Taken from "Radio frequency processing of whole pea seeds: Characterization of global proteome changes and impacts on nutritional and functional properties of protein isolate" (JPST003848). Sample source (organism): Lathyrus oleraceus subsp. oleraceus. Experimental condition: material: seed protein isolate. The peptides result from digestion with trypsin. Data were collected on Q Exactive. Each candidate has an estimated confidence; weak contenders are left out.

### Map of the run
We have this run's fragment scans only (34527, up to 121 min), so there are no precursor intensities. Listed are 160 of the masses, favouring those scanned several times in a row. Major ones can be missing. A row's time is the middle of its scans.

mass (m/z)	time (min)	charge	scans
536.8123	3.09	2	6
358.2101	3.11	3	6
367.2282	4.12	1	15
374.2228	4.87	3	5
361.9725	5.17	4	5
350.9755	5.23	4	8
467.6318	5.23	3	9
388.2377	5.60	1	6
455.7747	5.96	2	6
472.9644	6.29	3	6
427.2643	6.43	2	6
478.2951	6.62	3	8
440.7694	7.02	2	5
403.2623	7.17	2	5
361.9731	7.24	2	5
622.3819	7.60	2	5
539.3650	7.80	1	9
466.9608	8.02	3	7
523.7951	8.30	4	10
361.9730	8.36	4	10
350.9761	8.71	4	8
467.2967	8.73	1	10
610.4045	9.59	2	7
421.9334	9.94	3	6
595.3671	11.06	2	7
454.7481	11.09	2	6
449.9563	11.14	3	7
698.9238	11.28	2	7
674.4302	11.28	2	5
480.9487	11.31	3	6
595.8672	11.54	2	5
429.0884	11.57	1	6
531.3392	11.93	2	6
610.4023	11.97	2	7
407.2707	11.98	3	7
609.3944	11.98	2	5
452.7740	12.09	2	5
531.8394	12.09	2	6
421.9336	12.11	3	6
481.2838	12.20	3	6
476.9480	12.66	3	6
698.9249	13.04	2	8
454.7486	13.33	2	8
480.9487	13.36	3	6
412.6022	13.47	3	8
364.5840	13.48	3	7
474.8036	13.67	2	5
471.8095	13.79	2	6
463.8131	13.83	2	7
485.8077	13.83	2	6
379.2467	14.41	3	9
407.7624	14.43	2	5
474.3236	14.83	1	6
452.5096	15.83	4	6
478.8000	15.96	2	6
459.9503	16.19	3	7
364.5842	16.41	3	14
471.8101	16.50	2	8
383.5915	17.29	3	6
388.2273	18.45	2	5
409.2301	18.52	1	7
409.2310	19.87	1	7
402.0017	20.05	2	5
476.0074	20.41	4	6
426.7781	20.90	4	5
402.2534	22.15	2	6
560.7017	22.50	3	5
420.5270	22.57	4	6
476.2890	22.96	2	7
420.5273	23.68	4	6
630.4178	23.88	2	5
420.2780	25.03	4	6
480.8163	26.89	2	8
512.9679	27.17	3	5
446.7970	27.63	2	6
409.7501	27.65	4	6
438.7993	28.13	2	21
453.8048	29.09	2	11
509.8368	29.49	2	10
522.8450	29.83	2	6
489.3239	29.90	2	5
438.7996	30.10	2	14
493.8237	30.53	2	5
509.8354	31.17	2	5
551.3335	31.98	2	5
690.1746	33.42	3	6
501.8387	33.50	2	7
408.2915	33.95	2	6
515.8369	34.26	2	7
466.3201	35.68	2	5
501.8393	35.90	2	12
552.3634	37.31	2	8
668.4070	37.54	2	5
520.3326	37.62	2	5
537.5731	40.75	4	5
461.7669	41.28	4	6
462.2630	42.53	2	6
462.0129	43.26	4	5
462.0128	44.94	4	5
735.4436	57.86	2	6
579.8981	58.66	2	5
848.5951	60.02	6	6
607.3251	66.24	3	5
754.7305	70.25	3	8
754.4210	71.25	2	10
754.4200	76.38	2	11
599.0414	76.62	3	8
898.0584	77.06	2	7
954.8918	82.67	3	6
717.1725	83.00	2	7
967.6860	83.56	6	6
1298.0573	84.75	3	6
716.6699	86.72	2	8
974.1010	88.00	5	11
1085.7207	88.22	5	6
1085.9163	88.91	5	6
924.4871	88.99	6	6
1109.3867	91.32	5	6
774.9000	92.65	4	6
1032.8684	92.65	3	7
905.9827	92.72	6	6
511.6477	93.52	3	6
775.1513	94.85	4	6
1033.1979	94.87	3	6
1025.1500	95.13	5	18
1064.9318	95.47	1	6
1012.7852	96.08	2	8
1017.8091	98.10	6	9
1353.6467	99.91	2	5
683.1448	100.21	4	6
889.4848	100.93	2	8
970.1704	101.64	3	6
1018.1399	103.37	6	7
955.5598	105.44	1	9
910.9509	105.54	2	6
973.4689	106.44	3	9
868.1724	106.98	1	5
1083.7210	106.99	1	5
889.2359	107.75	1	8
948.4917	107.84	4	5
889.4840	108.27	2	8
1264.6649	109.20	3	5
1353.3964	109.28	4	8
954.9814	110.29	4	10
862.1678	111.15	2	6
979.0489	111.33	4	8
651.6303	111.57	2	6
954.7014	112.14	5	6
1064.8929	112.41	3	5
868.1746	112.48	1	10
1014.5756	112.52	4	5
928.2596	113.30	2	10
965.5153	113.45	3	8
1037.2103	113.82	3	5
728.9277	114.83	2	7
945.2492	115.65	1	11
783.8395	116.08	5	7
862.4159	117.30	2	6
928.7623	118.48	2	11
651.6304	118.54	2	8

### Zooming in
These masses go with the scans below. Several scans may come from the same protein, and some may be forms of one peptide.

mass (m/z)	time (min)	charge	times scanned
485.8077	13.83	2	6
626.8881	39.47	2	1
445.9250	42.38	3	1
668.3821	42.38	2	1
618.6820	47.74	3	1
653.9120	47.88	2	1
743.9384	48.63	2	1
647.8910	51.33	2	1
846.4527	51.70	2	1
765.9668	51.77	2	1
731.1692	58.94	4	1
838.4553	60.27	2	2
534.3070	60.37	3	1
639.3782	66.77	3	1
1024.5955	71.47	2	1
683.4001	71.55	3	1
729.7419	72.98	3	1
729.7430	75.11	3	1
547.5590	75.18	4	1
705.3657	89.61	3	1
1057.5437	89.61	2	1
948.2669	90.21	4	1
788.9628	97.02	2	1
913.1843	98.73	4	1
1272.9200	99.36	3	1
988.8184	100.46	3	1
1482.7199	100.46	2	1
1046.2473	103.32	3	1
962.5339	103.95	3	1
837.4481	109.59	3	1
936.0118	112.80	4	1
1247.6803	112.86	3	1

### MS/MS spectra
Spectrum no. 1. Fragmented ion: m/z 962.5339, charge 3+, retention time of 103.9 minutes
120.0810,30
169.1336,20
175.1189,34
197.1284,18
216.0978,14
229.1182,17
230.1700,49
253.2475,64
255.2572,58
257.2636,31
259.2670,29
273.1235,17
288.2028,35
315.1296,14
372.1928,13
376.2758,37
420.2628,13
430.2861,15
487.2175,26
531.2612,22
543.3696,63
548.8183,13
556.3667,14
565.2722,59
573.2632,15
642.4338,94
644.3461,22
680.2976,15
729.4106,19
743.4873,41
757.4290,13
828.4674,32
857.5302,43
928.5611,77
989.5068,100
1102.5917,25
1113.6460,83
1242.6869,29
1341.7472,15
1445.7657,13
Assignments:
m/z 175.1189: y1
m/z 565.2722: y4
m/z 680.2976: y5
m/z 989.5068: y8
m/z 1102.5917: y9
m/z 1445.7657: y12
m/z 430.2861: b2
m/z 543.3696: b3
m/z 642.4338: b4
m/z 743.4873: b5
m/z 857.5302: b6
m/z 928.5611: b7
m/z 1113.6460: b9
m/z 1242.6869: b10
m/z 1341.7472: b11
m/z 169.1336: internal PV-28
m/z 197.1284: internal PV
m/z 216.0978: internal TN
m/z 229.1182: internal EV
m/z 315.1296: internal QGE
m/z 120.0810: immonium F
m/z 230.1700: whole tag
Peptide: [TMT6plex]-LSLVTNAQGEVVETLLPVLDNFER
Conf.: confident
Protein: GrpE protein homolog (KIW84_032845, A0A9D4XVC0)

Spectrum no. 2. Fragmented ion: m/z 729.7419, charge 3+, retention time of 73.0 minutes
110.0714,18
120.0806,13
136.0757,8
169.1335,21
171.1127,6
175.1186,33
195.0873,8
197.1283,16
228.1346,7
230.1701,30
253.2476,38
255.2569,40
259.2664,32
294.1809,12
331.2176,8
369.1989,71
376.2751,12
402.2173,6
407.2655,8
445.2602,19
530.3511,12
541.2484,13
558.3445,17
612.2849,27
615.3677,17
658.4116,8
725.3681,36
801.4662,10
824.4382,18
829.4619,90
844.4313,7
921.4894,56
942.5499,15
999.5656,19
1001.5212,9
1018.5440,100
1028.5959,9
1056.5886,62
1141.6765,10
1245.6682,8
Assignments:
m/z 175.1186: y1
m/z 369.1989: y3
m/z 541.2484: y5
m/z 612.2849: y6
m/z 725.3681: y7
m/z 824.4382: y8
m/z 921.4894: y9
m/z 1018.5440: y10
m/z 1245.6682: y13
m/z 331.2176: b1
m/z 445.2602: b3
m/z 558.3445: b4
m/z 615.3677: b5
m/z 829.4619: b7
m/z 942.5499: b8
m/z 999.5656: b9
m/z 1056.5886: b10
m/z 1001.5212: y10-17
m/z 530.3511: a4
m/z 801.4662: a7
m/z 1028.5959: a10
m/z 169.1335: internal PV-28
m/z 171.1127: internal GL
m/z 195.0873: internal GH
m/z 197.1283: internal PV
m/z 228.1346: internal GGL
m/z 294.1809: internal PPV
m/z 407.2655: internal LPPV
m/z 110.0714: immonium H
m/z 230.1701: whole tag
Peptide: [TMT6plex]-TGGLGDVLGGLPPVLAGN[Deamidated]GHR
Conf.: confident
Protein: Granule-bound starch synthase 1, chloroplastic/amyloplastic (Q43092)

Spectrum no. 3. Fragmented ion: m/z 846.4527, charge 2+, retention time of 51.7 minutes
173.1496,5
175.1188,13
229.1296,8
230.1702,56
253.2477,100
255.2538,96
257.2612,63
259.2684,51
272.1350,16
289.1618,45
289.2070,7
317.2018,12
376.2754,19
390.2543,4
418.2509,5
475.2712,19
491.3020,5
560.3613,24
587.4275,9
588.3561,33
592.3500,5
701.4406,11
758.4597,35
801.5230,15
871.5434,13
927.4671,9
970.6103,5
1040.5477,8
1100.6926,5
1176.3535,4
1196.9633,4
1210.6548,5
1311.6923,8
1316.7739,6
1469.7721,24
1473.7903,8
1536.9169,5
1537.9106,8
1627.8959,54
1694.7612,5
Assignments:
m/z 175.1188: y1
m/z 289.1618: y2
m/z 317.2018: b1
m/z 418.2509: b2
m/z 475.2712: b3
m/z 588.3561: b4
m/z 701.4406: b5
m/z 758.4597: b6
m/z 871.5434: b7
m/z 970.6103: b8
m/z 272.1350: y2-17
m/z 927.4671: y9-64
m/z 1040.5477: y10-64
m/z 1210.6548: y12-64
m/z 1311.6923: y13-64
m/z 289.2070: a1
m/z 390.2543: a2
m/z 560.3613: a4
m/z 230.1702: whole tag
Peptide: [TMT6plex]-STGIIGIVNGM[Oxidation]DNR
Conf.: confident
Protein: Granule-bound starch synthase 1, chloroplastic/amyloplastic (Q43092)

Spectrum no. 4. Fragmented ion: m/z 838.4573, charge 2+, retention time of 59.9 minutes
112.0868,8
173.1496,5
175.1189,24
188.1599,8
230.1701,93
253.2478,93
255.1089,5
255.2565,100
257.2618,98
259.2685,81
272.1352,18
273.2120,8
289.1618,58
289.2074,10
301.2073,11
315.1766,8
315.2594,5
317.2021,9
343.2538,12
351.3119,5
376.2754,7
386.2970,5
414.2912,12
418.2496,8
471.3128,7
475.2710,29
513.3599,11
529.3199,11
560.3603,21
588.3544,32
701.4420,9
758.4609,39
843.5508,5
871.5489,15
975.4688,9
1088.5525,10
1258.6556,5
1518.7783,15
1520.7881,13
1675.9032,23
Compared with scan 3, the neutral mass is about 15.99 Da lighter. Recurring here: that scan's b2, b3, b4, b5, b6, b7, y1 and y2.
Assignments:
m/z 175.1189: y1
m/z 289.1618: y2
m/z 975.4688: y9
m/z 1088.5525: y10
m/z 1258.6556: y12
m/z 317.2021: b1
m/z 418.2496: b2
m/z 475.2710: b3
m/z 588.3544: b4
m/z 701.4420: b5
m/z 758.4609: b6
m/z 871.5489: b7
m/z 272.1352: y2-17
m/z 289.2074: a1
m/z 560.3603: a4
m/z 843.5508: a7
m/z 1675.9032: parent
m/z 112.0868: immonium R-17
m/z 230.1701: whole tag
Peptide: [TMT6plex]-STGIIGIVNGMDNR
Conf.: confident
Protein: Granule-bound starch synthase 1, chloroplastic/amyloplastic (Q43092)

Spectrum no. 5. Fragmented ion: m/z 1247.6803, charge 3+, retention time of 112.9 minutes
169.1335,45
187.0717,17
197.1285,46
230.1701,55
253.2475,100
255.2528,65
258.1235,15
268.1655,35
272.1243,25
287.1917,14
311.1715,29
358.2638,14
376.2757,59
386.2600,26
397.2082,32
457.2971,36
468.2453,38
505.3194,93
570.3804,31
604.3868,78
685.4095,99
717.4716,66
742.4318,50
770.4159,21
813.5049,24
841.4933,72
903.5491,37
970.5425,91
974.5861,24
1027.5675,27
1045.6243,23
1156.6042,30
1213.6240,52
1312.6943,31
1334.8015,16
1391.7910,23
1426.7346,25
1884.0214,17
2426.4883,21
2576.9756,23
Assignments:
m/z 376.2757: y1
m/z 505.3194: y2
m/z 604.3868: y3
m/z 717.4716: y4
m/z 903.5491: y5
m/z 974.5861: y6
m/z 1045.6243: y7
m/z 1391.7910: y11
m/z 287.1917: b1
m/z 386.2600: b2
m/z 457.2971: b3
m/z 570.3804: b4
m/z 685.4095: b5
m/z 742.4318: b6
m/z 841.4933: b7
m/z 970.5425: b8
m/z 1027.5675: b9
m/z 1156.6042: b10
m/z 1213.6240: b11
m/z 1312.6943: b12
m/z 1426.7346: b13
m/z 358.2638: a2
m/z 813.5049: a7
m/z 169.1335: internal PV-28
m/z 187.0717: internal EG
m/z 197.1285: internal PV
m/z 258.1235: internal AW
m/z 268.1655: internal PVA
m/z 272.1243: internal DGV
m/z 397.2082: internal EPVA
m/z 468.2453: internal PVAEA
m/z 230.1701: whole tag
Peptide: [TMT6plex]-GVALDGVEGEGVNLTEPVAEAIGAAFAAWLVEK[TMT6plex]
Conf.: confident
Protein: phosphoglucomutase (alpha-D-glucose-1,6-bisphosphate-dependent) (KIW84_064953, A0A9D5A9R0)

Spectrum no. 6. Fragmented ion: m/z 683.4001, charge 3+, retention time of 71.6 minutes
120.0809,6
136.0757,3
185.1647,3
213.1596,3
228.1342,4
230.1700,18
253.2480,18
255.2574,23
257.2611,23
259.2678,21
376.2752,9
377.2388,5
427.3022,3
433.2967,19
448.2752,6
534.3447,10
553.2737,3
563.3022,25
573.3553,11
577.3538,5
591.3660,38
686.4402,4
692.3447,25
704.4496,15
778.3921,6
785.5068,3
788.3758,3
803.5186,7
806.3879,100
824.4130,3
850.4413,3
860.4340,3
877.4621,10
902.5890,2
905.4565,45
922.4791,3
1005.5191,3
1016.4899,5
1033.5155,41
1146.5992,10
Assignments:
m/z 376.2752: y1
m/z 433.2967: y2
m/z 534.3447: y3
m/z 591.3660: y4
m/z 704.4496: y5
m/z 803.5186: y6
m/z 902.5890: y7
m/z 377.2388: b1
m/z 448.2752: b2
m/z 563.3022: b3
m/z 692.3447: b4
m/z 806.3879: b5
m/z 905.4565: b6
m/z 1033.5155: b7
m/z 1146.5992: b8
m/z 573.3553: y4-18
m/z 686.4402: y5-18
m/z 785.5068: y6-18
m/z 788.3758: b5-18
m/z 1016.4899: b7-17
m/z 778.3921: a5
m/z 877.4621: a6
m/z 1005.5191: a7
m/z 185.1647: internal IV-28
m/z 213.1596: internal IV
m/z 228.1342: internal VQ
m/z 120.0809: immonium F
m/z 230.1700: whole tag
Peptide: [TMT6plex]-FADENVQIVVLGTGK[TMT6plex]
Conf.: confident
Protein: Granule-bound starch synthase 1, chloroplastic/amyloplastic (Q43092)

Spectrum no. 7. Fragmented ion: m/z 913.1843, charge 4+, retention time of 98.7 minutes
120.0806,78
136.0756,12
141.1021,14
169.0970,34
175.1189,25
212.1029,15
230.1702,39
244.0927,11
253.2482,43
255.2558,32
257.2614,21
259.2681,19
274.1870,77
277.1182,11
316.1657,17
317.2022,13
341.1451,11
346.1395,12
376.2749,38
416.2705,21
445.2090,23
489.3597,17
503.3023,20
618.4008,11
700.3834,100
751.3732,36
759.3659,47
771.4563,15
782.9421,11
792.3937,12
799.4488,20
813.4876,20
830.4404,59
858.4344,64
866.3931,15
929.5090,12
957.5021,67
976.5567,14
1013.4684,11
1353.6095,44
Assignments: -
Peptide: no confident match

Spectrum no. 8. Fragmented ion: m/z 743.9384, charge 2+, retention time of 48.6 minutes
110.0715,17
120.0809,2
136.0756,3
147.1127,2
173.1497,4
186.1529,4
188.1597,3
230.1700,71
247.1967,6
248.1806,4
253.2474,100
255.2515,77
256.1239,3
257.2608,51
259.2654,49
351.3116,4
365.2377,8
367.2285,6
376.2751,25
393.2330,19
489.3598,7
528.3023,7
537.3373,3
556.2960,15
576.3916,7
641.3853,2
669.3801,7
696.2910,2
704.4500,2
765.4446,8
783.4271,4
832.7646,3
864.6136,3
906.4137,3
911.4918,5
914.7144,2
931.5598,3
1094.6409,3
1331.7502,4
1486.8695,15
Assignments:
m/z 376.2751: y1
m/z 489.3598: y2
m/z 576.3916: y3
m/z 704.4500: y4
m/z 1094.6409: y7
m/z 393.2330: b1
m/z 556.2960: b2
m/z 669.3801: b3
m/z 783.4271: b4
m/z 365.2377: a1
m/z 528.3023: a2
m/z 641.3853: a3
m/z 1486.8695: parent
m/z 136.0756: immonium Y
m/z 230.1700: whole tag
Peptide: [TMT6plex]-YYINQSLK[TMT6plex]
Conf.: confident
Protein: Ubiquitin carboxyl-terminal hydrolase (KIW84_056941, A0A9D5AN76)

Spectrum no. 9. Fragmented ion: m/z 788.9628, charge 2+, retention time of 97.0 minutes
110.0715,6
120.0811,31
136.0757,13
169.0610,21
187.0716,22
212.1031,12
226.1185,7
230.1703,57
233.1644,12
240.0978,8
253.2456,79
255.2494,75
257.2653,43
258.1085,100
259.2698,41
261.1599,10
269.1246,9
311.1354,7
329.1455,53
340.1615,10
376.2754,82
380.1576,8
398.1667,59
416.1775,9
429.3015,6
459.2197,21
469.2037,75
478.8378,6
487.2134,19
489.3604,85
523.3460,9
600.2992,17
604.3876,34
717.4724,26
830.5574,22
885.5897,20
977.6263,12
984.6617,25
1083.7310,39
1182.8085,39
Assignments:
m/z 376.2754: y1
m/z 489.3604: y2
m/z 604.3876: y3
m/z 717.4724: y4
m/z 830.5574: y5
m/z 977.6263: y6
m/z 187.0716: b2
m/z 258.1085: b3
m/z 329.1455: b4
m/z 416.1775: b5
m/z 487.2134: b6
m/z 600.2992: b7
m/z 169.0610: b2-18
m/z 240.0978: b3-18
m/z 311.1354: b4-18
m/z 398.1667: b5-18
m/z 469.2037: b6-18
m/z 459.2197: a6
m/z 233.1644: internal LF-28
m/z 261.1599: internal LF
m/z 120.0811: immonium F
m/z 230.1703: whole tag
Peptide: [Acetyl]-SGAASALFLLDIK[TMT6plex]
Conf.: confident
Protein: AP-1 complex subunit mu-2 (KIW84_023087, A0A9D4YC27)

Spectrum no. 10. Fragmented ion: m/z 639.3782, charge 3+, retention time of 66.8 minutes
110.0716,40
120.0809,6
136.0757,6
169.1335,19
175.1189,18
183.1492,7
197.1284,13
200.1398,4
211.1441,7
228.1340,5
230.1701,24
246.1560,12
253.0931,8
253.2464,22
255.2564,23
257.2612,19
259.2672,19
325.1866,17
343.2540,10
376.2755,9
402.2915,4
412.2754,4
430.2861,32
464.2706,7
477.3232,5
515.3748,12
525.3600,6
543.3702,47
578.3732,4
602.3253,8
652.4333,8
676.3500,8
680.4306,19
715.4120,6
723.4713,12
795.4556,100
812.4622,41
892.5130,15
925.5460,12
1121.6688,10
Assignments:
m/z 175.1189: y1
m/z 246.1560: y2
m/z 602.3253: y5
m/z 715.4120: y6
m/z 812.4622: y7
m/z 925.5460: y8
m/z 1121.6688: y10
m/z 343.2540: b1
m/z 430.2861: b2
m/z 543.3702: b3
m/z 680.4306: b4
m/z 795.4556: b5
m/z 892.5130: b6
m/z 412.2754: b2-18
m/z 525.3600: b3-18
m/z 402.2915: a2
m/z 515.3748: a3
m/z 652.4333: a4
m/z 169.1335: internal PV-28
m/z 183.1492: internal LP-28
m/z 197.1284: internal PV
m/z 200.1398: internal LN-28
m/z 211.1441: internal LP
m/z 228.1340: internal LN
m/z 253.0931: internal HD
m/z 325.1866: internal PLN
m/z 110.0716: immonium H
m/z 230.1701: whole tag
Peptide: [TMT6plex]-LSLHDPVLPLNIEAR
Conf.: confident
Protein: phosphoglucomutase (alpha-D-glucose-1,6-bisphosphate-dependent) (KIW84_064953, A0A9D5A9R0)

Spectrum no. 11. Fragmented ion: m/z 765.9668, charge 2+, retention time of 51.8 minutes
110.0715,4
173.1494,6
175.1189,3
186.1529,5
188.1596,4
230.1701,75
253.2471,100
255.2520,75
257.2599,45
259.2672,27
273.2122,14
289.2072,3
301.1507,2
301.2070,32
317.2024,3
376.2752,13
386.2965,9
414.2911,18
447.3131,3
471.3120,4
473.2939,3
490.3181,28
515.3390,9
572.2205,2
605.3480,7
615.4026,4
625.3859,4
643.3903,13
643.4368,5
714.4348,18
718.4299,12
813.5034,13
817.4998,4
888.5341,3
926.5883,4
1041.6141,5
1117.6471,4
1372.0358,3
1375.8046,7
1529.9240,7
Assignments:
m/z 376.2752: y1
m/z 490.3181: y2
m/z 605.3480: y3
m/z 718.4299: y4
m/z 817.4998: y5
m/z 888.5341: y6
m/z 1117.6471: y8
m/z 301.2070: b1
m/z 414.2911: b2
m/z 515.3390: b3
m/z 714.4348: b5
m/z 813.5034: b6
m/z 926.5883: b7
m/z 1041.6141: b8
m/z 473.2939: y2-17
m/z 625.3859: b4-18
m/z 273.2122: a1
m/z 386.2965: a2
m/z 301.1507: internal TQA
m/z 230.1701: whole tag
Peptide: [TMT6plex]-AITQAVLDNK[TMT6plex]
Conf.: confident
Protein: phosphoglucomutase (alpha-D-glucose-1,6-bisphosphate-dependent) (KIW84_064953, A0A9D5A9R0)

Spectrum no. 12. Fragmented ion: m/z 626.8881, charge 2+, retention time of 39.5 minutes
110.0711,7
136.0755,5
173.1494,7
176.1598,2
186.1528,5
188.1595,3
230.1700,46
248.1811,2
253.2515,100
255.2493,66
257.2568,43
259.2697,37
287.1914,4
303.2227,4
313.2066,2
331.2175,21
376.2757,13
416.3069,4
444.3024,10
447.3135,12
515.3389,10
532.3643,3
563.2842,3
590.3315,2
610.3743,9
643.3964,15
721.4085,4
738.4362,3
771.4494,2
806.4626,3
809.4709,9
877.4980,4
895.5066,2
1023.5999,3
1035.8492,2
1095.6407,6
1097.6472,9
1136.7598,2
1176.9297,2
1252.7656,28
Assignments:
m/z 376.2757: y1
m/z 447.3135: y2
m/z 610.3743: y3
m/z 738.4362: y4
m/z 809.4709: y5
m/z 331.2175: b1
m/z 444.3024: b2
m/z 515.3389: b3
m/z 643.3964: b4
m/z 806.4626: b5
m/z 877.4980: b6
m/z 721.4085: y4-17
m/z 303.2227: a1
m/z 416.3069: a2
m/z 1252.7656: parent
m/z 136.0755: immonium Y
m/z 230.1700: whole tag
Peptide: [TMT6plex]-TIAQYAK[TMT6plex]
Conf.: confident
Protein: Alpha-1,4 glucan phosphorylase (KIW84_054599, A0A9D4WW19)

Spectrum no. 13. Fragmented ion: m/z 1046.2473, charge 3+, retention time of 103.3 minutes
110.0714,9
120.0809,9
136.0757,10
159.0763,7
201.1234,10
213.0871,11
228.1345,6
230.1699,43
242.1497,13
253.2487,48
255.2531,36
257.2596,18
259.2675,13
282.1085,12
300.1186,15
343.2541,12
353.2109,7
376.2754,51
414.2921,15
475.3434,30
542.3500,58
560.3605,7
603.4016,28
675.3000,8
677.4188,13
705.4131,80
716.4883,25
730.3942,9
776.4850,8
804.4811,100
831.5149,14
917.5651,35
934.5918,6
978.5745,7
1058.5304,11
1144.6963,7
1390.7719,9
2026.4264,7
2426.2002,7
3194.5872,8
Assignments:
m/z 376.2754: y1
m/z 475.3434: y2
m/z 603.4016: y3
m/z 716.4883: y4
m/z 831.5149: y5
m/z 978.5745: y6
m/z 1390.7719: y10
m/z 343.2541: b1
m/z 414.2921: b2
m/z 542.3500: b3
m/z 705.4131: b4
m/z 804.4811: b5
m/z 917.5651: b6
m/z 1144.6963: b8
m/z 677.4188: a4
m/z 776.4850: a5
m/z 159.0763: internal TG
m/z 201.1234: internal VT
m/z 213.0871: internal DP
m/z 228.1345: internal QV
m/z 242.1497: internal LQ
m/z 282.1085: internal PDS-18
m/z 300.1186: internal PDS
m/z 675.3000: internal PDSLFD
m/z 120.0809: immonium F
m/z 136.0757: immonium Y
m/z 230.1699: whole tag
Peptide: [TMT6plex]-LAQYVLQVTGESIDPDSLFDIQVK[TMT6plex]
Conf.: confident
Protein: Alpha-1,4 glucan phosphorylase (KIW84_054599, A0A9D4WW19)

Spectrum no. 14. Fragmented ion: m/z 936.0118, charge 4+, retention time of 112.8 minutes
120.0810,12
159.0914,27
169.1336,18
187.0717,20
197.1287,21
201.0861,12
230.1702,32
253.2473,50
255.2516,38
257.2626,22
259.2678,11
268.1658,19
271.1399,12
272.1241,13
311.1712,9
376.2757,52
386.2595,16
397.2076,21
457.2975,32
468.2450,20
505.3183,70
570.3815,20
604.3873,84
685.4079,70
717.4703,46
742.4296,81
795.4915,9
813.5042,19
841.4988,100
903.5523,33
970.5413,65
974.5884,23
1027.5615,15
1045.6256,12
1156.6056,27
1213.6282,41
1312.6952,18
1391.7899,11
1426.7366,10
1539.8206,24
The same neutral mass as scan 5, in a different charge state and at about the same time. The peaks in common include that scan's y1, y2, y3, y4, y5, y6, y7 and y11.
Assignments:
m/z 376.2757: y1
m/z 505.3183: y2
m/z 604.3873: y3
m/z 717.4703: y4
m/z 903.5523: y5
m/z 974.5884: y6
m/z 1045.6256: y7
m/z 1391.7899: y11
m/z 386.2595: b2
m/z 457.2975: b3
m/z 570.3815: b4
m/z 685.4079: b5
m/z 742.4296: b6
m/z 841.4988: b7
m/z 970.5413: b8
m/z 1027.5615: b9
m/z 1156.6056: b10
m/z 1213.6282: b11
m/z 1312.6952: b12
m/z 1426.7366: b13
m/z 1539.8206: b14
m/z 813.5042: a7
m/z 169.1336: internal PV-28
m/z 187.0717: internal EG
m/z 197.1287: internal PV
m/z 201.0861: internal AE
m/z 268.1658: internal PVA
m/z 271.1399: internal GVN
m/z 272.1241: internal DGV
m/z 397.2076: internal EPVA
m/z 468.2450: internal PVAEA
m/z 120.0810: immonium F
m/z 159.0914: immonium W
m/z 230.1702: whole tag
Peptide: [TMT6plex]-GVALDGVEGEGVNLTEPVAEAIGAAFAAWLVEK[TMT6plex]
Conf.: confident
Protein: phosphoglucomutase (alpha-D-glucose-1,6-bisphosphate-dependent) (KIW84_064953, A0A9D5A9R0)

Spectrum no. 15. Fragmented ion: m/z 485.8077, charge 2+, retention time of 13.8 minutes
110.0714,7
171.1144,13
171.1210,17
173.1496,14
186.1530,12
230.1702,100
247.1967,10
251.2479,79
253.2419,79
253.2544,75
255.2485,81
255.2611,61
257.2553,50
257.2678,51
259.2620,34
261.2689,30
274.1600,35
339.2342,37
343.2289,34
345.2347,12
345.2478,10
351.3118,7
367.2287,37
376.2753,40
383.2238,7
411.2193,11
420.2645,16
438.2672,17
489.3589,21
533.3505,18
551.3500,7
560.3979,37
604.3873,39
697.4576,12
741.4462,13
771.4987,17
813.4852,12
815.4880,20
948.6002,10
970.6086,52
Assignments: -
Peptide: unknown

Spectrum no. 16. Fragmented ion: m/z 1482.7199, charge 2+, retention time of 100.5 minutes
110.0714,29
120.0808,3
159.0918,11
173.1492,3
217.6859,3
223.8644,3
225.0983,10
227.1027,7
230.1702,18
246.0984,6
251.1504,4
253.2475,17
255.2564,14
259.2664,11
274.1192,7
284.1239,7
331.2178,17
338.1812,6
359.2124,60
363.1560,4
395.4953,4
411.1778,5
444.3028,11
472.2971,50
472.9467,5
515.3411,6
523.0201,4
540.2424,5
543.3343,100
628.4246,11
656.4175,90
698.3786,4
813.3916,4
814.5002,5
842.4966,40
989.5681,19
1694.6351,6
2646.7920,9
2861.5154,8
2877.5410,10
Assignments:
m/z 359.2124: b1
m/z 472.2971: b2
m/z 543.3343: b3
m/z 656.4175: b4
m/z 842.4966: b5
m/z 989.5681: b6
m/z 331.2178: a1
m/z 444.3028: a2
m/z 515.3411: a3
m/z 628.4246: a4
m/z 814.5002: a5
m/z 225.0983: internal HS
m/z 227.1027: internal PE
m/z 251.1504: internal LH
m/z 274.1192: internal SW
m/z 284.1239: internal PEG
m/z 338.1812: internal SLH
m/z 411.1778: internal HSW
m/z 540.2424: internal PEGAAN
m/z 110.0714: immonium H
m/z 120.0808: immonium F
m/z 159.0918: immonium W
m/z 230.1702: whole tag
Peptide: [TMT6plex]-EIALWFPEGAANWESSLHSWIYE
Conf.: probable
Protein: Nucleoside diphosphate kinase 1 (NDPK1, P47922)

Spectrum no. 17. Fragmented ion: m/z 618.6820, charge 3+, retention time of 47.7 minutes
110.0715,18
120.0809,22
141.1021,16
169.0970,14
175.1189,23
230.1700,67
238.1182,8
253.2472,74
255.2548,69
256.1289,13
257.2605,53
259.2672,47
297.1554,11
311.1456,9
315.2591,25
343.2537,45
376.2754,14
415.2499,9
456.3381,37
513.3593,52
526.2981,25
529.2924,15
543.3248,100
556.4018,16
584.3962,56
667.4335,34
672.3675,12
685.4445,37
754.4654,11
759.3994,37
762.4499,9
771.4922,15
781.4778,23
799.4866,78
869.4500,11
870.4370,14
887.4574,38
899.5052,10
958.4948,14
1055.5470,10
Assignments:
m/z 175.1189: y1
m/z 543.3248: y5
m/z 672.3675: y6
m/z 759.3994: y7
m/z 887.4574: y8
m/z 958.4948: y9
m/z 1055.5470: y10
m/z 343.2537: b1
m/z 456.3381: b2
m/z 513.3593: b3
m/z 584.3962: b4
m/z 685.4445: b5
m/z 799.4866: b6
m/z 526.2981: y5-17
m/z 869.4500: y8-18
m/z 870.4370: y8-17
m/z 667.4335: b5-18
m/z 781.4778: b6-18
m/z 315.2591: a1
m/z 556.4018: a4
m/z 771.4922: a6
m/z 141.1021: internal PA-28
m/z 169.0970: internal PA
m/z 238.1182: internal PGT-18
m/z 256.1289: internal PGT
m/z 297.1554: internal PAQ
m/z 230.1700: whole tag
Peptide: [TMT6plex]-IIGATNPAQSEPGTIR
Conf.: confident
Protein: Nucleoside diphosphate kinase 1 (NDPK1, P47922)

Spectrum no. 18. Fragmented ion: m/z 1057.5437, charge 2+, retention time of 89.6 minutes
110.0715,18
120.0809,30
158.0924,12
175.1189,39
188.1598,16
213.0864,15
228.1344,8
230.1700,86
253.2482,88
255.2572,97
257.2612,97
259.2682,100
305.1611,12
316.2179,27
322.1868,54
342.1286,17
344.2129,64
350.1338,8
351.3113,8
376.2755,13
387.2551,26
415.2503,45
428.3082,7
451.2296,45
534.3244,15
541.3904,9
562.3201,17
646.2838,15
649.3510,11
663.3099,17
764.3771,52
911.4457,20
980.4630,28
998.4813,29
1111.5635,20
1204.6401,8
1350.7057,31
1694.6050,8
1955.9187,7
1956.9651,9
Assignments:
m/z 175.1189: y1
m/z 322.1868: y2
m/z 451.2296: y3
m/z 663.3099: y5
m/z 1350.7057: y11
m/z 344.2129: b1
m/z 415.2503: b2
m/z 562.3201: b3
m/z 649.3510: b4
m/z 764.3771: b5
m/z 911.4457: b6
m/z 998.4813: b7
m/z 1111.5635: b8
m/z 158.0924: y1-17
m/z 305.1611: y2-17
m/z 646.2838: y5-17
m/z 980.4630: b7-18
m/z 316.2179: a1
m/z 387.2551: a2
m/z 534.3244: a3
m/z 213.0864: internal PD
m/z 228.1344: internal LN
m/z 342.1286: internal PDE
m/z 350.1338: internal FSD
m/z 120.0809: immonium F
m/z 230.1700: whole tag
Peptide: [TMT6plex]-NAFSDFSLLNLPDEFR
Conf.: confident
Protein: Granule-bound starch synthase 1, chloroplastic/amyloplastic (Q43092)

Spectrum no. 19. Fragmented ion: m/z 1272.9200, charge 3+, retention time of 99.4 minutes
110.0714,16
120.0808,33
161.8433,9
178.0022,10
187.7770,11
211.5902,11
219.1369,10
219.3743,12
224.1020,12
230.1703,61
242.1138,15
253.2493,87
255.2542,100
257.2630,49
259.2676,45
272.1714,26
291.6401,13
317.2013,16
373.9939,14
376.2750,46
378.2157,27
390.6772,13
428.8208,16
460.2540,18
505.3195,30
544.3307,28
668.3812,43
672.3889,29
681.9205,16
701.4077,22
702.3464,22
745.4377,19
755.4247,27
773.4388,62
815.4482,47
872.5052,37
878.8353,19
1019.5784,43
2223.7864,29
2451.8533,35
Assignments: -
Peptide: unknown

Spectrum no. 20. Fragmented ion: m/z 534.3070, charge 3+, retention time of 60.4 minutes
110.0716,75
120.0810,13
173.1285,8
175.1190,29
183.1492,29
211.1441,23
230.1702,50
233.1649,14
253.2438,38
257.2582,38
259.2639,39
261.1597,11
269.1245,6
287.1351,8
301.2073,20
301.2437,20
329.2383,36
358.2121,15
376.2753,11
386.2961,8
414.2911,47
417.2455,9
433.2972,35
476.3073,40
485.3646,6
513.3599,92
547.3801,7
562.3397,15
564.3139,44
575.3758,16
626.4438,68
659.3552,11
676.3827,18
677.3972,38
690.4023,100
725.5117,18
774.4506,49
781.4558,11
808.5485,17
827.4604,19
Assignments:
m/z 175.1190: y1
m/z 417.2455: y3
m/z 564.3139: y4
m/z 677.3972: y5
m/z 774.4506: y6
m/z 329.2383: b1
m/z 476.3073: b2
m/z 575.3758: b3
m/z 690.4023: b4
m/z 827.4604: b5
m/z 287.1351: y2-17
m/z 301.2437: a1
m/z 547.3801: a3
m/z 183.1492: internal PL-28
m/z 211.1441: internal PL
m/z 233.1649: internal LF-28
m/z 261.1597: internal LF
m/z 358.2121: internal PLF
m/z 110.0716: immonium H
m/z 120.0810: immonium F
m/z 230.1702: whole tag
Peptide: [TMT6plex]-VFVDHPLFLER
Conf.: confident
Protein: Granule-bound starch synthase 1, chloroplastic/amyloplastic (Q43092)
Looks chimeric with: [TMT6plex]-AIVIVTVNEGK[TMT6plex], 3+, precursor 534.34. Ions: y1 376.2753, b2 414.2911, y2 433.2972, b3 513.3599, y3 562.3397, b4 626.4438, y4 676.3827, b5 725.5117

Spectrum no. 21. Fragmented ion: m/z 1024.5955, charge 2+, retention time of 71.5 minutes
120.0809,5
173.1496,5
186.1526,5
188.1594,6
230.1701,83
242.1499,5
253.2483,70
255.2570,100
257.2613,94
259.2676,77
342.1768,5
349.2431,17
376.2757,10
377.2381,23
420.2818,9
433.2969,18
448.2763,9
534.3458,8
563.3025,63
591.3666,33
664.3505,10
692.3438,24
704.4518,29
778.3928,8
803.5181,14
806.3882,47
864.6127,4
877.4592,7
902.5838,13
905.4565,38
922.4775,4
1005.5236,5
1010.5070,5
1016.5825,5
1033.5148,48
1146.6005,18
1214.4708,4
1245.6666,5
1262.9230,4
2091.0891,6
Same neutral mass as scan 6, at another charge and at about the same time. Shared peaks include that scan's b8, y1, y2, y3, y4, y5, y6 and y7.
Assignments:
m/z 376.2757: y1
m/z 433.2969: y2
m/z 534.3458: y3
m/z 591.3666: y4
m/z 704.4518: y5
m/z 803.5181: y6
m/z 902.5838: y7
m/z 377.2381: b1
m/z 448.2763: b2
m/z 563.3025: b3
m/z 692.3438: b4
m/z 806.3882: b5
m/z 905.4565: b6
m/z 1033.5148: b7
m/z 1146.6005: b8
m/z 1245.6666: b9
m/z 349.2431: a1
m/z 420.2818: a2
m/z 664.3505: a4
m/z 778.3928: a5
m/z 877.4592: a6
m/z 1005.5236: a7
m/z 242.1499: internal QI
m/z 342.1768: internal NVQ
m/z 120.0809: immonium F
m/z 230.1701: whole tag
Peptide: [TMT6plex]-FADENVQIVVLGTGK[TMT6plex]
Conf.: confident
Protein: Granule-bound starch synthase 1, chloroplastic/amyloplastic (Q43092)

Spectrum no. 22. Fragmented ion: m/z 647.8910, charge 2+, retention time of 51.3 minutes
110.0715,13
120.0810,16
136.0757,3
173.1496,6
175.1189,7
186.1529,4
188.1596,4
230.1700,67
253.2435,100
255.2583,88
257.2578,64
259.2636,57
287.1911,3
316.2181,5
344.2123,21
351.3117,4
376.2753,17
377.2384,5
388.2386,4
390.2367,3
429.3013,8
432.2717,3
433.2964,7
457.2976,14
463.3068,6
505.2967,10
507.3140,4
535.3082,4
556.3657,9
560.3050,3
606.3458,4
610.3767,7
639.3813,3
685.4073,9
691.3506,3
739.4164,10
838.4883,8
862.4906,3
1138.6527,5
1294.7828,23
Assignments:
m/z 376.2753: y1
m/z 463.3068: y2
m/z 610.3767: y3
m/z 739.4164: y4
m/z 838.4883: y5
m/z 344.2123: b1
m/z 457.2976: b2
m/z 556.3657: b3
m/z 685.4073: b4
m/z 316.2181: a1
m/z 429.3013: a2
m/z 639.3813: parent-17(2+)
m/z 1294.7828: parent
m/z 120.0810: immonium F
m/z 230.1700: whole tag
Peptide: [TMT6plex]-NLVEFSK[TMT6plex]
Conf.: confident
Protein: Exostosin GT47 domain-containing protein (KIW84_061130, A0A9D4W451)

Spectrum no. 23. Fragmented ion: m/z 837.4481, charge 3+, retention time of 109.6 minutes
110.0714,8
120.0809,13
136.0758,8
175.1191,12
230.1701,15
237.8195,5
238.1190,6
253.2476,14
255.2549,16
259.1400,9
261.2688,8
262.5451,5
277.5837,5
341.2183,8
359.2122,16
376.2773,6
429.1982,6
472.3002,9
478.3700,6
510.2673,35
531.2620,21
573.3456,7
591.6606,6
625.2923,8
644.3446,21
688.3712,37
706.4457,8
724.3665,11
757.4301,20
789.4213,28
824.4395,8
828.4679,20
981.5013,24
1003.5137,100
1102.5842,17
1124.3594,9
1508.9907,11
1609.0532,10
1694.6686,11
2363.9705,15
Assignments:
m/z 175.1191: y1
m/z 510.2673: y4
m/z 625.2923: y5
m/z 724.3665: y6
m/z 981.5013: y9
m/z 359.2122: b1
m/z 472.3002: b2
m/z 573.3456: b3
m/z 688.3712: b4
m/z 789.4213: b5
m/z 1003.5137: b7
m/z 1102.5842: b8
m/z 259.1400: y2-17
m/z 120.0809: immonium F
m/z 230.1701: whole tag
Peptide: [TMT6plex]-ELTDTVDVVNTISAVVDSFTR
Conf.: confident
Protein: Conserved oligomeric Golgi complex subunit 1 (KIW84_064792, A0A9D5ABJ3)

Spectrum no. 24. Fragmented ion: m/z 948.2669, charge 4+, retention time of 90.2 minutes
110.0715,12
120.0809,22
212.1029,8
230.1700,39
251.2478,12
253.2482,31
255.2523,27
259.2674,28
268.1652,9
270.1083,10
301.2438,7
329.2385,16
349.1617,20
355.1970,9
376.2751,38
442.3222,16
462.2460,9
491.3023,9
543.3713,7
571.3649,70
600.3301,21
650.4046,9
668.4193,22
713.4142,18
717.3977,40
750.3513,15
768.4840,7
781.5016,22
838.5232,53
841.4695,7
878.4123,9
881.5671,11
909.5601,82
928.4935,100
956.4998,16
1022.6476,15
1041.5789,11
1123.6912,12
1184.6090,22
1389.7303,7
Assignments:
m/z 376.2751: y1
m/z 491.3023: y2
m/z 717.3977: y4
m/z 928.4935: y6
m/z 1041.5789: y7
m/z 1389.7303: y10
m/z 329.2385: b1
m/z 442.3222: b2
m/z 571.3649: b3
m/z 668.4193: b4
m/z 781.5016: b5
m/z 838.5232: b6
m/z 909.5601: b7
m/z 1022.6476: b8
m/z 1123.6912: b9
m/z 650.4046: b4-18
m/z 301.2438: a1
m/z 543.3713: a3
m/z 881.5671: a7
m/z 212.1029: internal PN
m/z 268.1652: internal PLG
m/z 270.1083: internal PDG
m/z 349.1617: internal PNH
m/z 462.2460: internal PNHI
m/z 110.0715: immonium H
m/z 120.0809: immonium F
m/z 230.1700: whole tag
Peptide: [TMT6plex]-VLEPLGAITSGSQFLEPDGLFPNHIPNPEDK[TMT6plex]
Conf.: probable
Protein: phosphoglucomutase (alpha-D-glucose-1,6-bisphosphate-dependent) (KIW84_064953, A0A9D5A9R0)

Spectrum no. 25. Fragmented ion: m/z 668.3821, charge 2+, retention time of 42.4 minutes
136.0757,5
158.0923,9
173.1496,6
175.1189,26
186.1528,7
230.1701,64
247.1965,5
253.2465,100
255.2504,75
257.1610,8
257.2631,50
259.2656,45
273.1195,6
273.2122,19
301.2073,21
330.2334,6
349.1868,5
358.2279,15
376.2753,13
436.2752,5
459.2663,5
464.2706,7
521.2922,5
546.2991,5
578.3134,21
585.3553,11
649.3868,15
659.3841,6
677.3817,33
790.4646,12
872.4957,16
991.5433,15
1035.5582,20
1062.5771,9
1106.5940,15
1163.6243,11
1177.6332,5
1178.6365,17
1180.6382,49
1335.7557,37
Assignments:
m/z 175.1189: y1
m/z 459.2663: y5
m/z 546.2991: y6
m/z 659.3841: y7
m/z 872.4957: y10
m/z 1035.5582: y11
m/z 301.2073: b1
m/z 464.2706: b2
m/z 521.2922: b3
m/z 578.3134: b4
m/z 677.3817: b5
m/z 790.4646: b6
m/z 991.5433: b9
m/z 1062.5771: b10
m/z 158.0923: y1-17
m/z 257.1610: y2-17
m/z 273.2122: a1
m/z 436.2752: a2
m/z 649.3868: a5
m/z 1335.7557: parent
m/z 273.1195: internal SGGA
m/z 136.0757: immonium Y
m/z 230.1701: whole tag
Peptide: [TMT6plex]-AYGGVLSGGAVR
Conf.: confident
Protein: Large ribosomal subunit protein eL34 (RPL34, P40590)

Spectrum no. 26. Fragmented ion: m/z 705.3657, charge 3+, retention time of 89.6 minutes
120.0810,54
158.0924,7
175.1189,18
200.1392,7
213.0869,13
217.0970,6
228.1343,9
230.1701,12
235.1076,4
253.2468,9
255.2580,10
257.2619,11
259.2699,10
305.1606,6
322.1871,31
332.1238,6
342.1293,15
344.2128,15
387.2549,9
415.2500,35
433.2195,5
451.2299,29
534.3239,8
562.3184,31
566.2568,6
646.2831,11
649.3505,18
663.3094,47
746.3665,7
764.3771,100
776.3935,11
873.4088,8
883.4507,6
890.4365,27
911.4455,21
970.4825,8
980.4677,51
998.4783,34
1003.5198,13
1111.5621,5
The same neutral mass as scan 18, in a different charge state and at about the same time. Recurring here: that scan's b5, b6, b7, b8, y1, y2, y3 and y5.
Assignments:
m/z 175.1189: y1
m/z 322.1871: y2
m/z 451.2299: y3
m/z 566.2568: y4
m/z 663.3094: y5
m/z 776.3935: y6
m/z 890.4365: y7
m/z 1003.5198: y8
m/z 344.2128: b1
m/z 415.2500: b2
m/z 562.3184: b3
m/z 649.3505: b4
m/z 764.3771: b5
m/z 911.4455: b6
m/z 998.4783: b7
m/z 1111.5621: b8
m/z 158.0924: y1-17
m/z 305.1606: y2-17
m/z 433.2195: y3-18
m/z 646.2831: y5-17
m/z 873.4088: y7-17
m/z 746.3665: b5-18
m/z 980.4677: b7-18
m/z 387.2549: a2
m/z 534.3239: a3
m/z 883.4507: a6
m/z 970.4825: a7
m/z 200.1392: internal LN-28
m/z 213.0869: internal PD
m/z 217.0970: internal FS-18
m/z 228.1343: internal LN
m/z 235.1076: internal FS
m/z 342.1293: internal PDE
m/z 120.0810: immonium F
m/z 230.1701: whole tag
Peptide: [TMT6plex]-NAFSDFSLLNLPDEFR
Conf.: confident
Protein: Granule-bound starch synthase 1, chloroplastic/amyloplastic (Q43092)

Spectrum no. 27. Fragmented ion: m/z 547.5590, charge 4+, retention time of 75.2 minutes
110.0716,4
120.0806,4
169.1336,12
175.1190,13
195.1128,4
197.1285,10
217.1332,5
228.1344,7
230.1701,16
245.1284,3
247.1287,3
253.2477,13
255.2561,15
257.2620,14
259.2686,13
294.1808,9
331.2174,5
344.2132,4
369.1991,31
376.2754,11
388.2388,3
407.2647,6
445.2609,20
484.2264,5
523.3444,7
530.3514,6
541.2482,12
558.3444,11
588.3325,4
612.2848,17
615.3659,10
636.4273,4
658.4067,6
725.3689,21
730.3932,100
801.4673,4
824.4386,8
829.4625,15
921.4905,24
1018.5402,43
Same neutral mass as scan 2, at another charge, but 2 min later. Shared peaks include that scan's y1, y3, y5, y6, y7, y8, y9 and y10.
Assignments:
m/z 175.1190: y1
m/z 369.1991: y3
m/z 484.2264: y4
m/z 541.2482: y5
m/z 612.2848: y6
m/z 725.3689: y7
m/z 824.4386: y8
m/z 921.4905: y9
m/z 1018.5402: y10
m/z 331.2174: b1
m/z 388.2388: b2
m/z 445.2609: b3
m/z 558.3444: b4
m/z 615.3659: b5
m/z 730.3932: b6
m/z 829.4625: b7
m/z 530.3514: a4
m/z 801.4673: a7
m/z 169.1336: internal PV-28
m/z 195.1128: internal PP
m/z 197.1285: internal PV
m/z 228.1344: internal GGL
m/z 294.1808: internal PPV
m/z 407.2647: internal LPPV
m/z 110.0716: immonium H
m/z 230.1701: whole tag
Peptide: [TMT6plex]-TGGLGDVLGGLPPVLAGN[Deamidated]GHR
Conf.: confident
Protein: Granule-bound starch synthase 1, chloroplastic/amyloplastic (Q43092)

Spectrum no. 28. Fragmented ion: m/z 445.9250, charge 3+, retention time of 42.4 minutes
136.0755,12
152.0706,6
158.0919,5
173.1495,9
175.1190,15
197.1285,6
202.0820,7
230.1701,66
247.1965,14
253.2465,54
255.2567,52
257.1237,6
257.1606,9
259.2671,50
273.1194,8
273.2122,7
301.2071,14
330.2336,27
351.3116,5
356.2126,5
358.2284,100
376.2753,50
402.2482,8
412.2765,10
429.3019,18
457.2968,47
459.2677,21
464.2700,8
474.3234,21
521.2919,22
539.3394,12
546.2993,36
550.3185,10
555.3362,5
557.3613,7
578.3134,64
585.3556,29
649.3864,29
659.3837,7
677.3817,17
Same neutral mass as scan 25, in a different charge state and at about the same time. Recurring here: that scan's b2, b3, b4, b5, y1, y5, y6 and y7.
Assignments:
m/z 175.1190: y1
m/z 402.2482: y4
m/z 459.2677: y5
m/z 546.2993: y6
m/z 659.3837: y7
m/z 301.2071: b1
m/z 464.2700: b2
m/z 521.2919: b3
m/z 578.3134: b4
m/z 677.3817: b5
m/z 158.0919: y1-17
m/z 257.1606: y2-17
m/z 273.2122: a1
m/z 550.3185: a4
m/z 649.3864: a5
m/z 202.0820: internal SGG
m/z 273.1194: internal SGGA
m/z 136.0755: immonium Y
m/z 230.1701: whole tag
Peptide: [TMT6plex]-AYGGVLSGGAVR
Conf.: confident
Protein: Large ribosomal subunit protein eL34 (RPL34, P40590)

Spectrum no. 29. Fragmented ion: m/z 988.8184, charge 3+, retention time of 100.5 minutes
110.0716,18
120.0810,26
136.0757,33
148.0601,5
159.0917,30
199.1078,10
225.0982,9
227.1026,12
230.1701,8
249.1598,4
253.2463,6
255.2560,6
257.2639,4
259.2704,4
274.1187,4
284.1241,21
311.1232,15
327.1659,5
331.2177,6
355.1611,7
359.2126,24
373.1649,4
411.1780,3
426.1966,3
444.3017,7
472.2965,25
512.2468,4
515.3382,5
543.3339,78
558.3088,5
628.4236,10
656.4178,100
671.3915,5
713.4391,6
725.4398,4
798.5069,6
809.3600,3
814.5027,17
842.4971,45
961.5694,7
Same neutral mass as scan 16, in a different charge state and at about the same time. The peaks in common include scan 16's b1, b2, b3, b4 and b5.
Assignments:
m/z 148.0601: y1
m/z 311.1232: y2
m/z 359.2126: b1
m/z 472.2965: b2
m/z 543.3339: b3
m/z 656.4178: b4
m/z 842.4971: b5
m/z 331.2177: a1
m/z 444.3017: a2
m/z 515.3382: a3
m/z 628.4236: a4
m/z 814.5027: a5
m/z 199.1078: internal PE-28
m/z 225.0982: internal HS
m/z 227.1026: internal PE
m/z 274.1187: internal SW
m/z 284.1241: internal PEG
m/z 355.1611: internal PEGA
m/z 411.1780: internal HSW
m/z 426.1966: internal PEGAA
m/z 110.0716: immonium H
m/z 120.0810: immonium F
m/z 136.0757: immonium Y
m/z 159.0917: immonium W
m/z 230.1701: whole tag
Peptide: [TMT6plex]-EIALWFPEGAANWESSLHSWIYE
Conf.: probable
Protein: Nucleoside diphosphate kinase 1 (NDPK1, P47922)

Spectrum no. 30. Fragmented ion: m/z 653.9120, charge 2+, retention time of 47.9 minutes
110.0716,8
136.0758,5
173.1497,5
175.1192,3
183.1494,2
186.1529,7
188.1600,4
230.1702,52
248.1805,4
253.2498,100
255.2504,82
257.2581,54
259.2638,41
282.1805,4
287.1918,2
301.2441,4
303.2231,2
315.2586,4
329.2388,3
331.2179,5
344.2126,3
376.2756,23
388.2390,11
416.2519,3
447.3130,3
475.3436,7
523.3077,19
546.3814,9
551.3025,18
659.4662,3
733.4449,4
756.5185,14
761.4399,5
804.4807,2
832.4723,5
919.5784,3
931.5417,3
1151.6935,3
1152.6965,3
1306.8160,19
Assignments:
m/z 376.2756: y1
m/z 475.3436: y2
m/z 546.3814: y3
m/z 659.4662: y4
m/z 756.5185: y5
m/z 919.5784: y6
m/z 331.2179: b1
m/z 388.2390: b2
m/z 551.3025: b3
m/z 761.4399: b5
m/z 832.4723: b6
m/z 931.5417: b7
m/z 303.2231: a1
m/z 523.3077: a3
m/z 733.4449: a5
m/z 804.4807: a6
m/z 1306.8160: parent
m/z 282.1805: internal PLA
m/z 136.0758: immonium Y
m/z 230.1702: whole tag
Peptide: [TMT6plex]-TGYPLAVK[TMT6plex]
Conf.: confident
Protein: Ubiquitin carboxyl-terminal hydrolase (KIW84_056941, A0A9D5AN76)

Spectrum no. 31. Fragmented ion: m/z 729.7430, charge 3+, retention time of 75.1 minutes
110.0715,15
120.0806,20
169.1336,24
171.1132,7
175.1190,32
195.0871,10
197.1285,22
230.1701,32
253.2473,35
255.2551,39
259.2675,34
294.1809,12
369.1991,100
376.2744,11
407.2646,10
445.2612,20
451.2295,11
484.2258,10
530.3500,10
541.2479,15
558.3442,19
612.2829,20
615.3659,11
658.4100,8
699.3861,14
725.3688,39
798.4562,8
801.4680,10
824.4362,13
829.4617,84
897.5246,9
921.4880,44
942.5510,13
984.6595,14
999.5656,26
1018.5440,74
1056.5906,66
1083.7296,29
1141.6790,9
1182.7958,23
Same neutral mass as scan 27, in a different charge state and at about the same time. The peaks in common include that scan's y3, y4, y5, y6, y7, y8, y9 and y10.
Assignments:
m/z 175.1190: y1
m/z 369.1991: y3
m/z 484.2258: y4
m/z 541.2479: y5
m/z 612.2829: y6
m/z 725.3688: y7
m/z 824.4362: y8
m/z 921.4880: y9
m/z 1018.5440: y10
m/z 445.2612: b3
m/z 558.3442: b4
m/z 615.3659: b5
m/z 829.4617: b7
m/z 942.5510: b8
m/z 999.5656: b9
m/z 1056.5906: b10
m/z 530.3500: a4
m/z 801.4680: a7
m/z 169.1336: internal PV-28
m/z 171.1132: internal GL
m/z 195.0871: internal GH
m/z 197.1285: internal PV
m/z 294.1809: internal PPV
m/z 407.2646: internal LPPV
m/z 110.0715: immonium H
m/z 230.1701: whole tag
Peptide: [TMT6plex]-TGGLGDVLGGLPPVLAGN[Deamidated]GHR
Conf.: confident
Protein: Granule-bound starch synthase 1, chloroplastic/amyloplastic (Q43092)

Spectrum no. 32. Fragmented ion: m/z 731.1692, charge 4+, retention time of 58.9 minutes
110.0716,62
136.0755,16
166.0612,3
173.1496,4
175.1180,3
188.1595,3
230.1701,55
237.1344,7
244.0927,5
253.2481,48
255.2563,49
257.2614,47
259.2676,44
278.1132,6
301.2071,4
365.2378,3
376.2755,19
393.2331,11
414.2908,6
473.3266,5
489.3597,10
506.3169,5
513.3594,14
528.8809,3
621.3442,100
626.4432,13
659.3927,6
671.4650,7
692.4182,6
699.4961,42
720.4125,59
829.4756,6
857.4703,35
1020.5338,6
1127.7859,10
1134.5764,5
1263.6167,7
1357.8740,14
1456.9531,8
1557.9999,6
Assignments:
m/z 376.2755: y1
m/z 489.3597: y2
m/z 699.4961: y4
m/z 528.8809: y5(2+)
m/z 1127.7859: y6
m/z 1357.8740: y8
m/z 1456.9531: y9
m/z 1557.9999: y10
m/z 393.2331: b1
m/z 506.3169: b2
m/z 621.3442: b3
m/z 720.4125: b4
m/z 857.4703: b5
m/z 1020.5338: b6
m/z 1134.5764: b7
m/z 1263.6167: b8
m/z 365.2378: a1
m/z 692.4182: a4
m/z 829.4756: a5
m/z 237.1344: internal VH
m/z 244.0927: internal NE
m/z 278.1132: internal YN
m/z 659.3927: internal TEAK[TMT6plex]
m/z 110.0716: immonium H
m/z 136.0755: immonium Y
m/z 230.1701: whole tag
Peptide: [TMT6plex]-YIDVHYNETTVTEAK[TMT6plex]PLLK[TMT6plex]
Conf.: confident
Protein: Granule-bound starch synthase 1, chloroplastic/amyloplastic (Q43092)

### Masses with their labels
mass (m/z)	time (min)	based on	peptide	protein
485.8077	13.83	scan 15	no label	-
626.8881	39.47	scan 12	[TMT6plex]-TIAQYAK[TMT6plex]	Alpha-1,4 glucan phosphorylase (A0A9D4WW19)
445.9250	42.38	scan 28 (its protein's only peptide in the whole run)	[TMT6plex]-AYGGVLSGGAVR	RPL34 (rests on one peptide)
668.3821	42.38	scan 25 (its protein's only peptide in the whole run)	[TMT6plex]-AYGGVLSGGAVR	RPL34 (rests on one peptide)
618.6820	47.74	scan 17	[TMT6plex]-IIGATNPAQSEPGTIR	NDPK1
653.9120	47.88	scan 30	[TMT6plex]-TGYPLAVK[TMT6plex]	Ubiquitin carboxyl-terminal hydrolase (A0A9D5AN76)
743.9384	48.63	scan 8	[TMT6plex]-YYINQSLK[TMT6plex]	Ubiquitin carboxyl-terminal hydrolase (A0A9D5AN76)
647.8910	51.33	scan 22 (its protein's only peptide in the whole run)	[TMT6plex]-NLVEFSK[TMT6plex]	Exostosin GT47 domain-containing protein (A0A9D4W451) (rests on one peptide)
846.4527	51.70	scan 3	[TMT6plex]-STGIIGIVNGM[Oxidation]DNR	Granule-bound starch synthase 1, chloroplastic/amyloplastic (Q43092)
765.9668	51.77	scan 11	[TMT6plex]-AITQAVLDNK[TMT6plex]	phosphoglucomutase (alpha-D-glucose-1,6-bisphosphate-dependent) (A0A9D5A9R0)
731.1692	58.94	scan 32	[TMT6plex]-YIDVHYNETTVTEAK[TMT6plex]PLLK[TMT6plex]	Granule-bound starch synthase 1, chloroplastic/amyloplastic (Q43092)
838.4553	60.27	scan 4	[TMT6plex]-STGIIGIVNGMDNR	Granule-bound starch synthase 1, chloroplastic/amyloplastic (Q43092)
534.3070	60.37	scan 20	[TMT6plex]-VFVDHPLFLER	Granule-bound starch synthase 1, chloroplastic/amyloplastic (Q43092)
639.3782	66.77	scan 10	[TMT6plex]-LSLHDPVLPLNIEAR	phosphoglucomutase (alpha-D-glucose-1,6-bisphosphate-dependent) (A0A9D5A9R0)
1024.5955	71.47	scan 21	[TMT6plex]-FADENVQIVVLGTGK[TMT6plex]	Granule-bound starch synthase 1, chloroplastic/amyloplastic (Q43092)
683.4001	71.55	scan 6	[TMT6plex]-FADENVQIVVLGTGK[TMT6plex]	Granule-bound starch synthase 1, chloroplastic/amyloplastic (Q43092)
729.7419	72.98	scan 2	[TMT6plex]-TGGLGDVLGGLPPVLAGN[Deamidated]GHR	Granule-bound starch synthase 1, chloroplastic/amyloplastic (Q43092)
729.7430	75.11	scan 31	[TMT6plex]-TGGLGDVLGGLPPVLAGN[Deamidated]GHR	Granule-bound starch synthase 1, chloroplastic/amyloplastic (Q43092)
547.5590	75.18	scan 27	[TMT6plex]-TGGLGDVLGGLPPVLAGN[Deamidated]GHR	Granule-bound starch synthase 1, chloroplastic/amyloplastic (Q43092)
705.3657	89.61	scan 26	[TMT6plex]-NAFSDFSLLNLPDEFR	Granule-bound starch synthase 1, chloroplastic/amyloplastic (Q43092)
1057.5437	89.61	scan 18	[TMT6plex]-NAFSDFSLLNLPDEFR	Granule-bound starch synthase 1, chloroplastic/amyloplastic (Q43092)
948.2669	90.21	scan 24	[TMT6plex]-VLEPLGAITSGSQFLEPDGLFPNHIPNPEDK[TMT6plex]	phosphoglucomutase (alpha-D-glucose-1,6-bisphosphate-dependent) (A0A9D5A9R0)
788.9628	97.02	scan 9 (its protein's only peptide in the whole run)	[Acetyl]-SGAASALFLLDIK[TMT6plex]	AP-1 complex subunit mu-2 (A0A9D4YC27) (rests on one peptide)
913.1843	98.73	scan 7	no label	-
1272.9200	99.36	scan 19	no label	-
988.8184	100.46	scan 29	[TMT6plex]-EIALWFPEGAANWESSLHSWIYE	NDPK1
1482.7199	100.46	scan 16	[TMT6plex]-EIALWFPEGAANWESSLHSWIYE	NDPK1
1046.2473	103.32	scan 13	[TMT6plex]-LAQYVLQVTGESIDPDSLFDIQVK[TMT6plex]	Alpha-1,4 glucan phosphorylase (A0A9D4WW19)
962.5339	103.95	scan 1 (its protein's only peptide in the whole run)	[TMT6plex]-LSLVTNAQGEVVETLLPVLDNFER	GrpE protein homolog (A0A9D4XVC0) (rests on one peptide)
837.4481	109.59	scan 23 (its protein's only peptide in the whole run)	[TMT6plex]-ELTDTVDVVNTISAVVDSFTR	Conserved oligomeric Golgi complex subunit 1 (A0A9D5ABJ3) (rests on one peptide)
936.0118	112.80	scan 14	[TMT6plex]-GVALDGVEGEGVNLTEPVAEAIGAAFAAWLVEK[TMT6plex]	phosphoglucomutase (alpha-D-glucose-1,6-bisphosphate-dependent) (A0A9D5A9R0)
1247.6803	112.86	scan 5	[TMT6plex]-GVALDGVEGEGVNLTEPVAEAIGAAFAAWLVEK[TMT6plex]	phosphoglucomutase (alpha-D-glucose-1,6-bisphosphate-dependent) (A0A9D5A9R0)

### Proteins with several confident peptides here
- Scans 2, 3, 4, 6, 18, 20, 21, 26, 27, 31 and 32: 6 peptides of Granule-bound starch synthase 1, chloroplastic/amyloplastic (Q43092). These scans cover residues 92-112, 157-167, 266-281, 339-352, 361-379 and 419-433 of its 603 residues.
- Scans 5, 10, 11, 14 and 24: 4 peptides of phosphoglucomutase (alpha-D-glucose-1,6-bisphosphate-dependent) (KIW84_064953, A0A9D5A9R0). These scans cover residues 104-136, 312-342, 347-356 and 571-585 of its 618 residues.
- Scans 8 and 30: 2 peptides of Ubiquitin carboxyl-terminal hydrolase (KIW84_056941, A0A9D5AN76). These scans cover residues 221-228 and 336-343 of its 807 residues.
- Scans 12 and 13: 2 peptides of Alpha-1,4 glucan phosphorylase (KIW84_054599, A0A9D4WW19). These scans cover residues 550-573 and 825-831 of its 842 residues.
- Scans 16, 17 and 29: 2 peptides of Nucleoside diphosphate kinase 1 (NDPK1, P47922). These scans cover residues 88-103 and 127-149 of its 149 residues.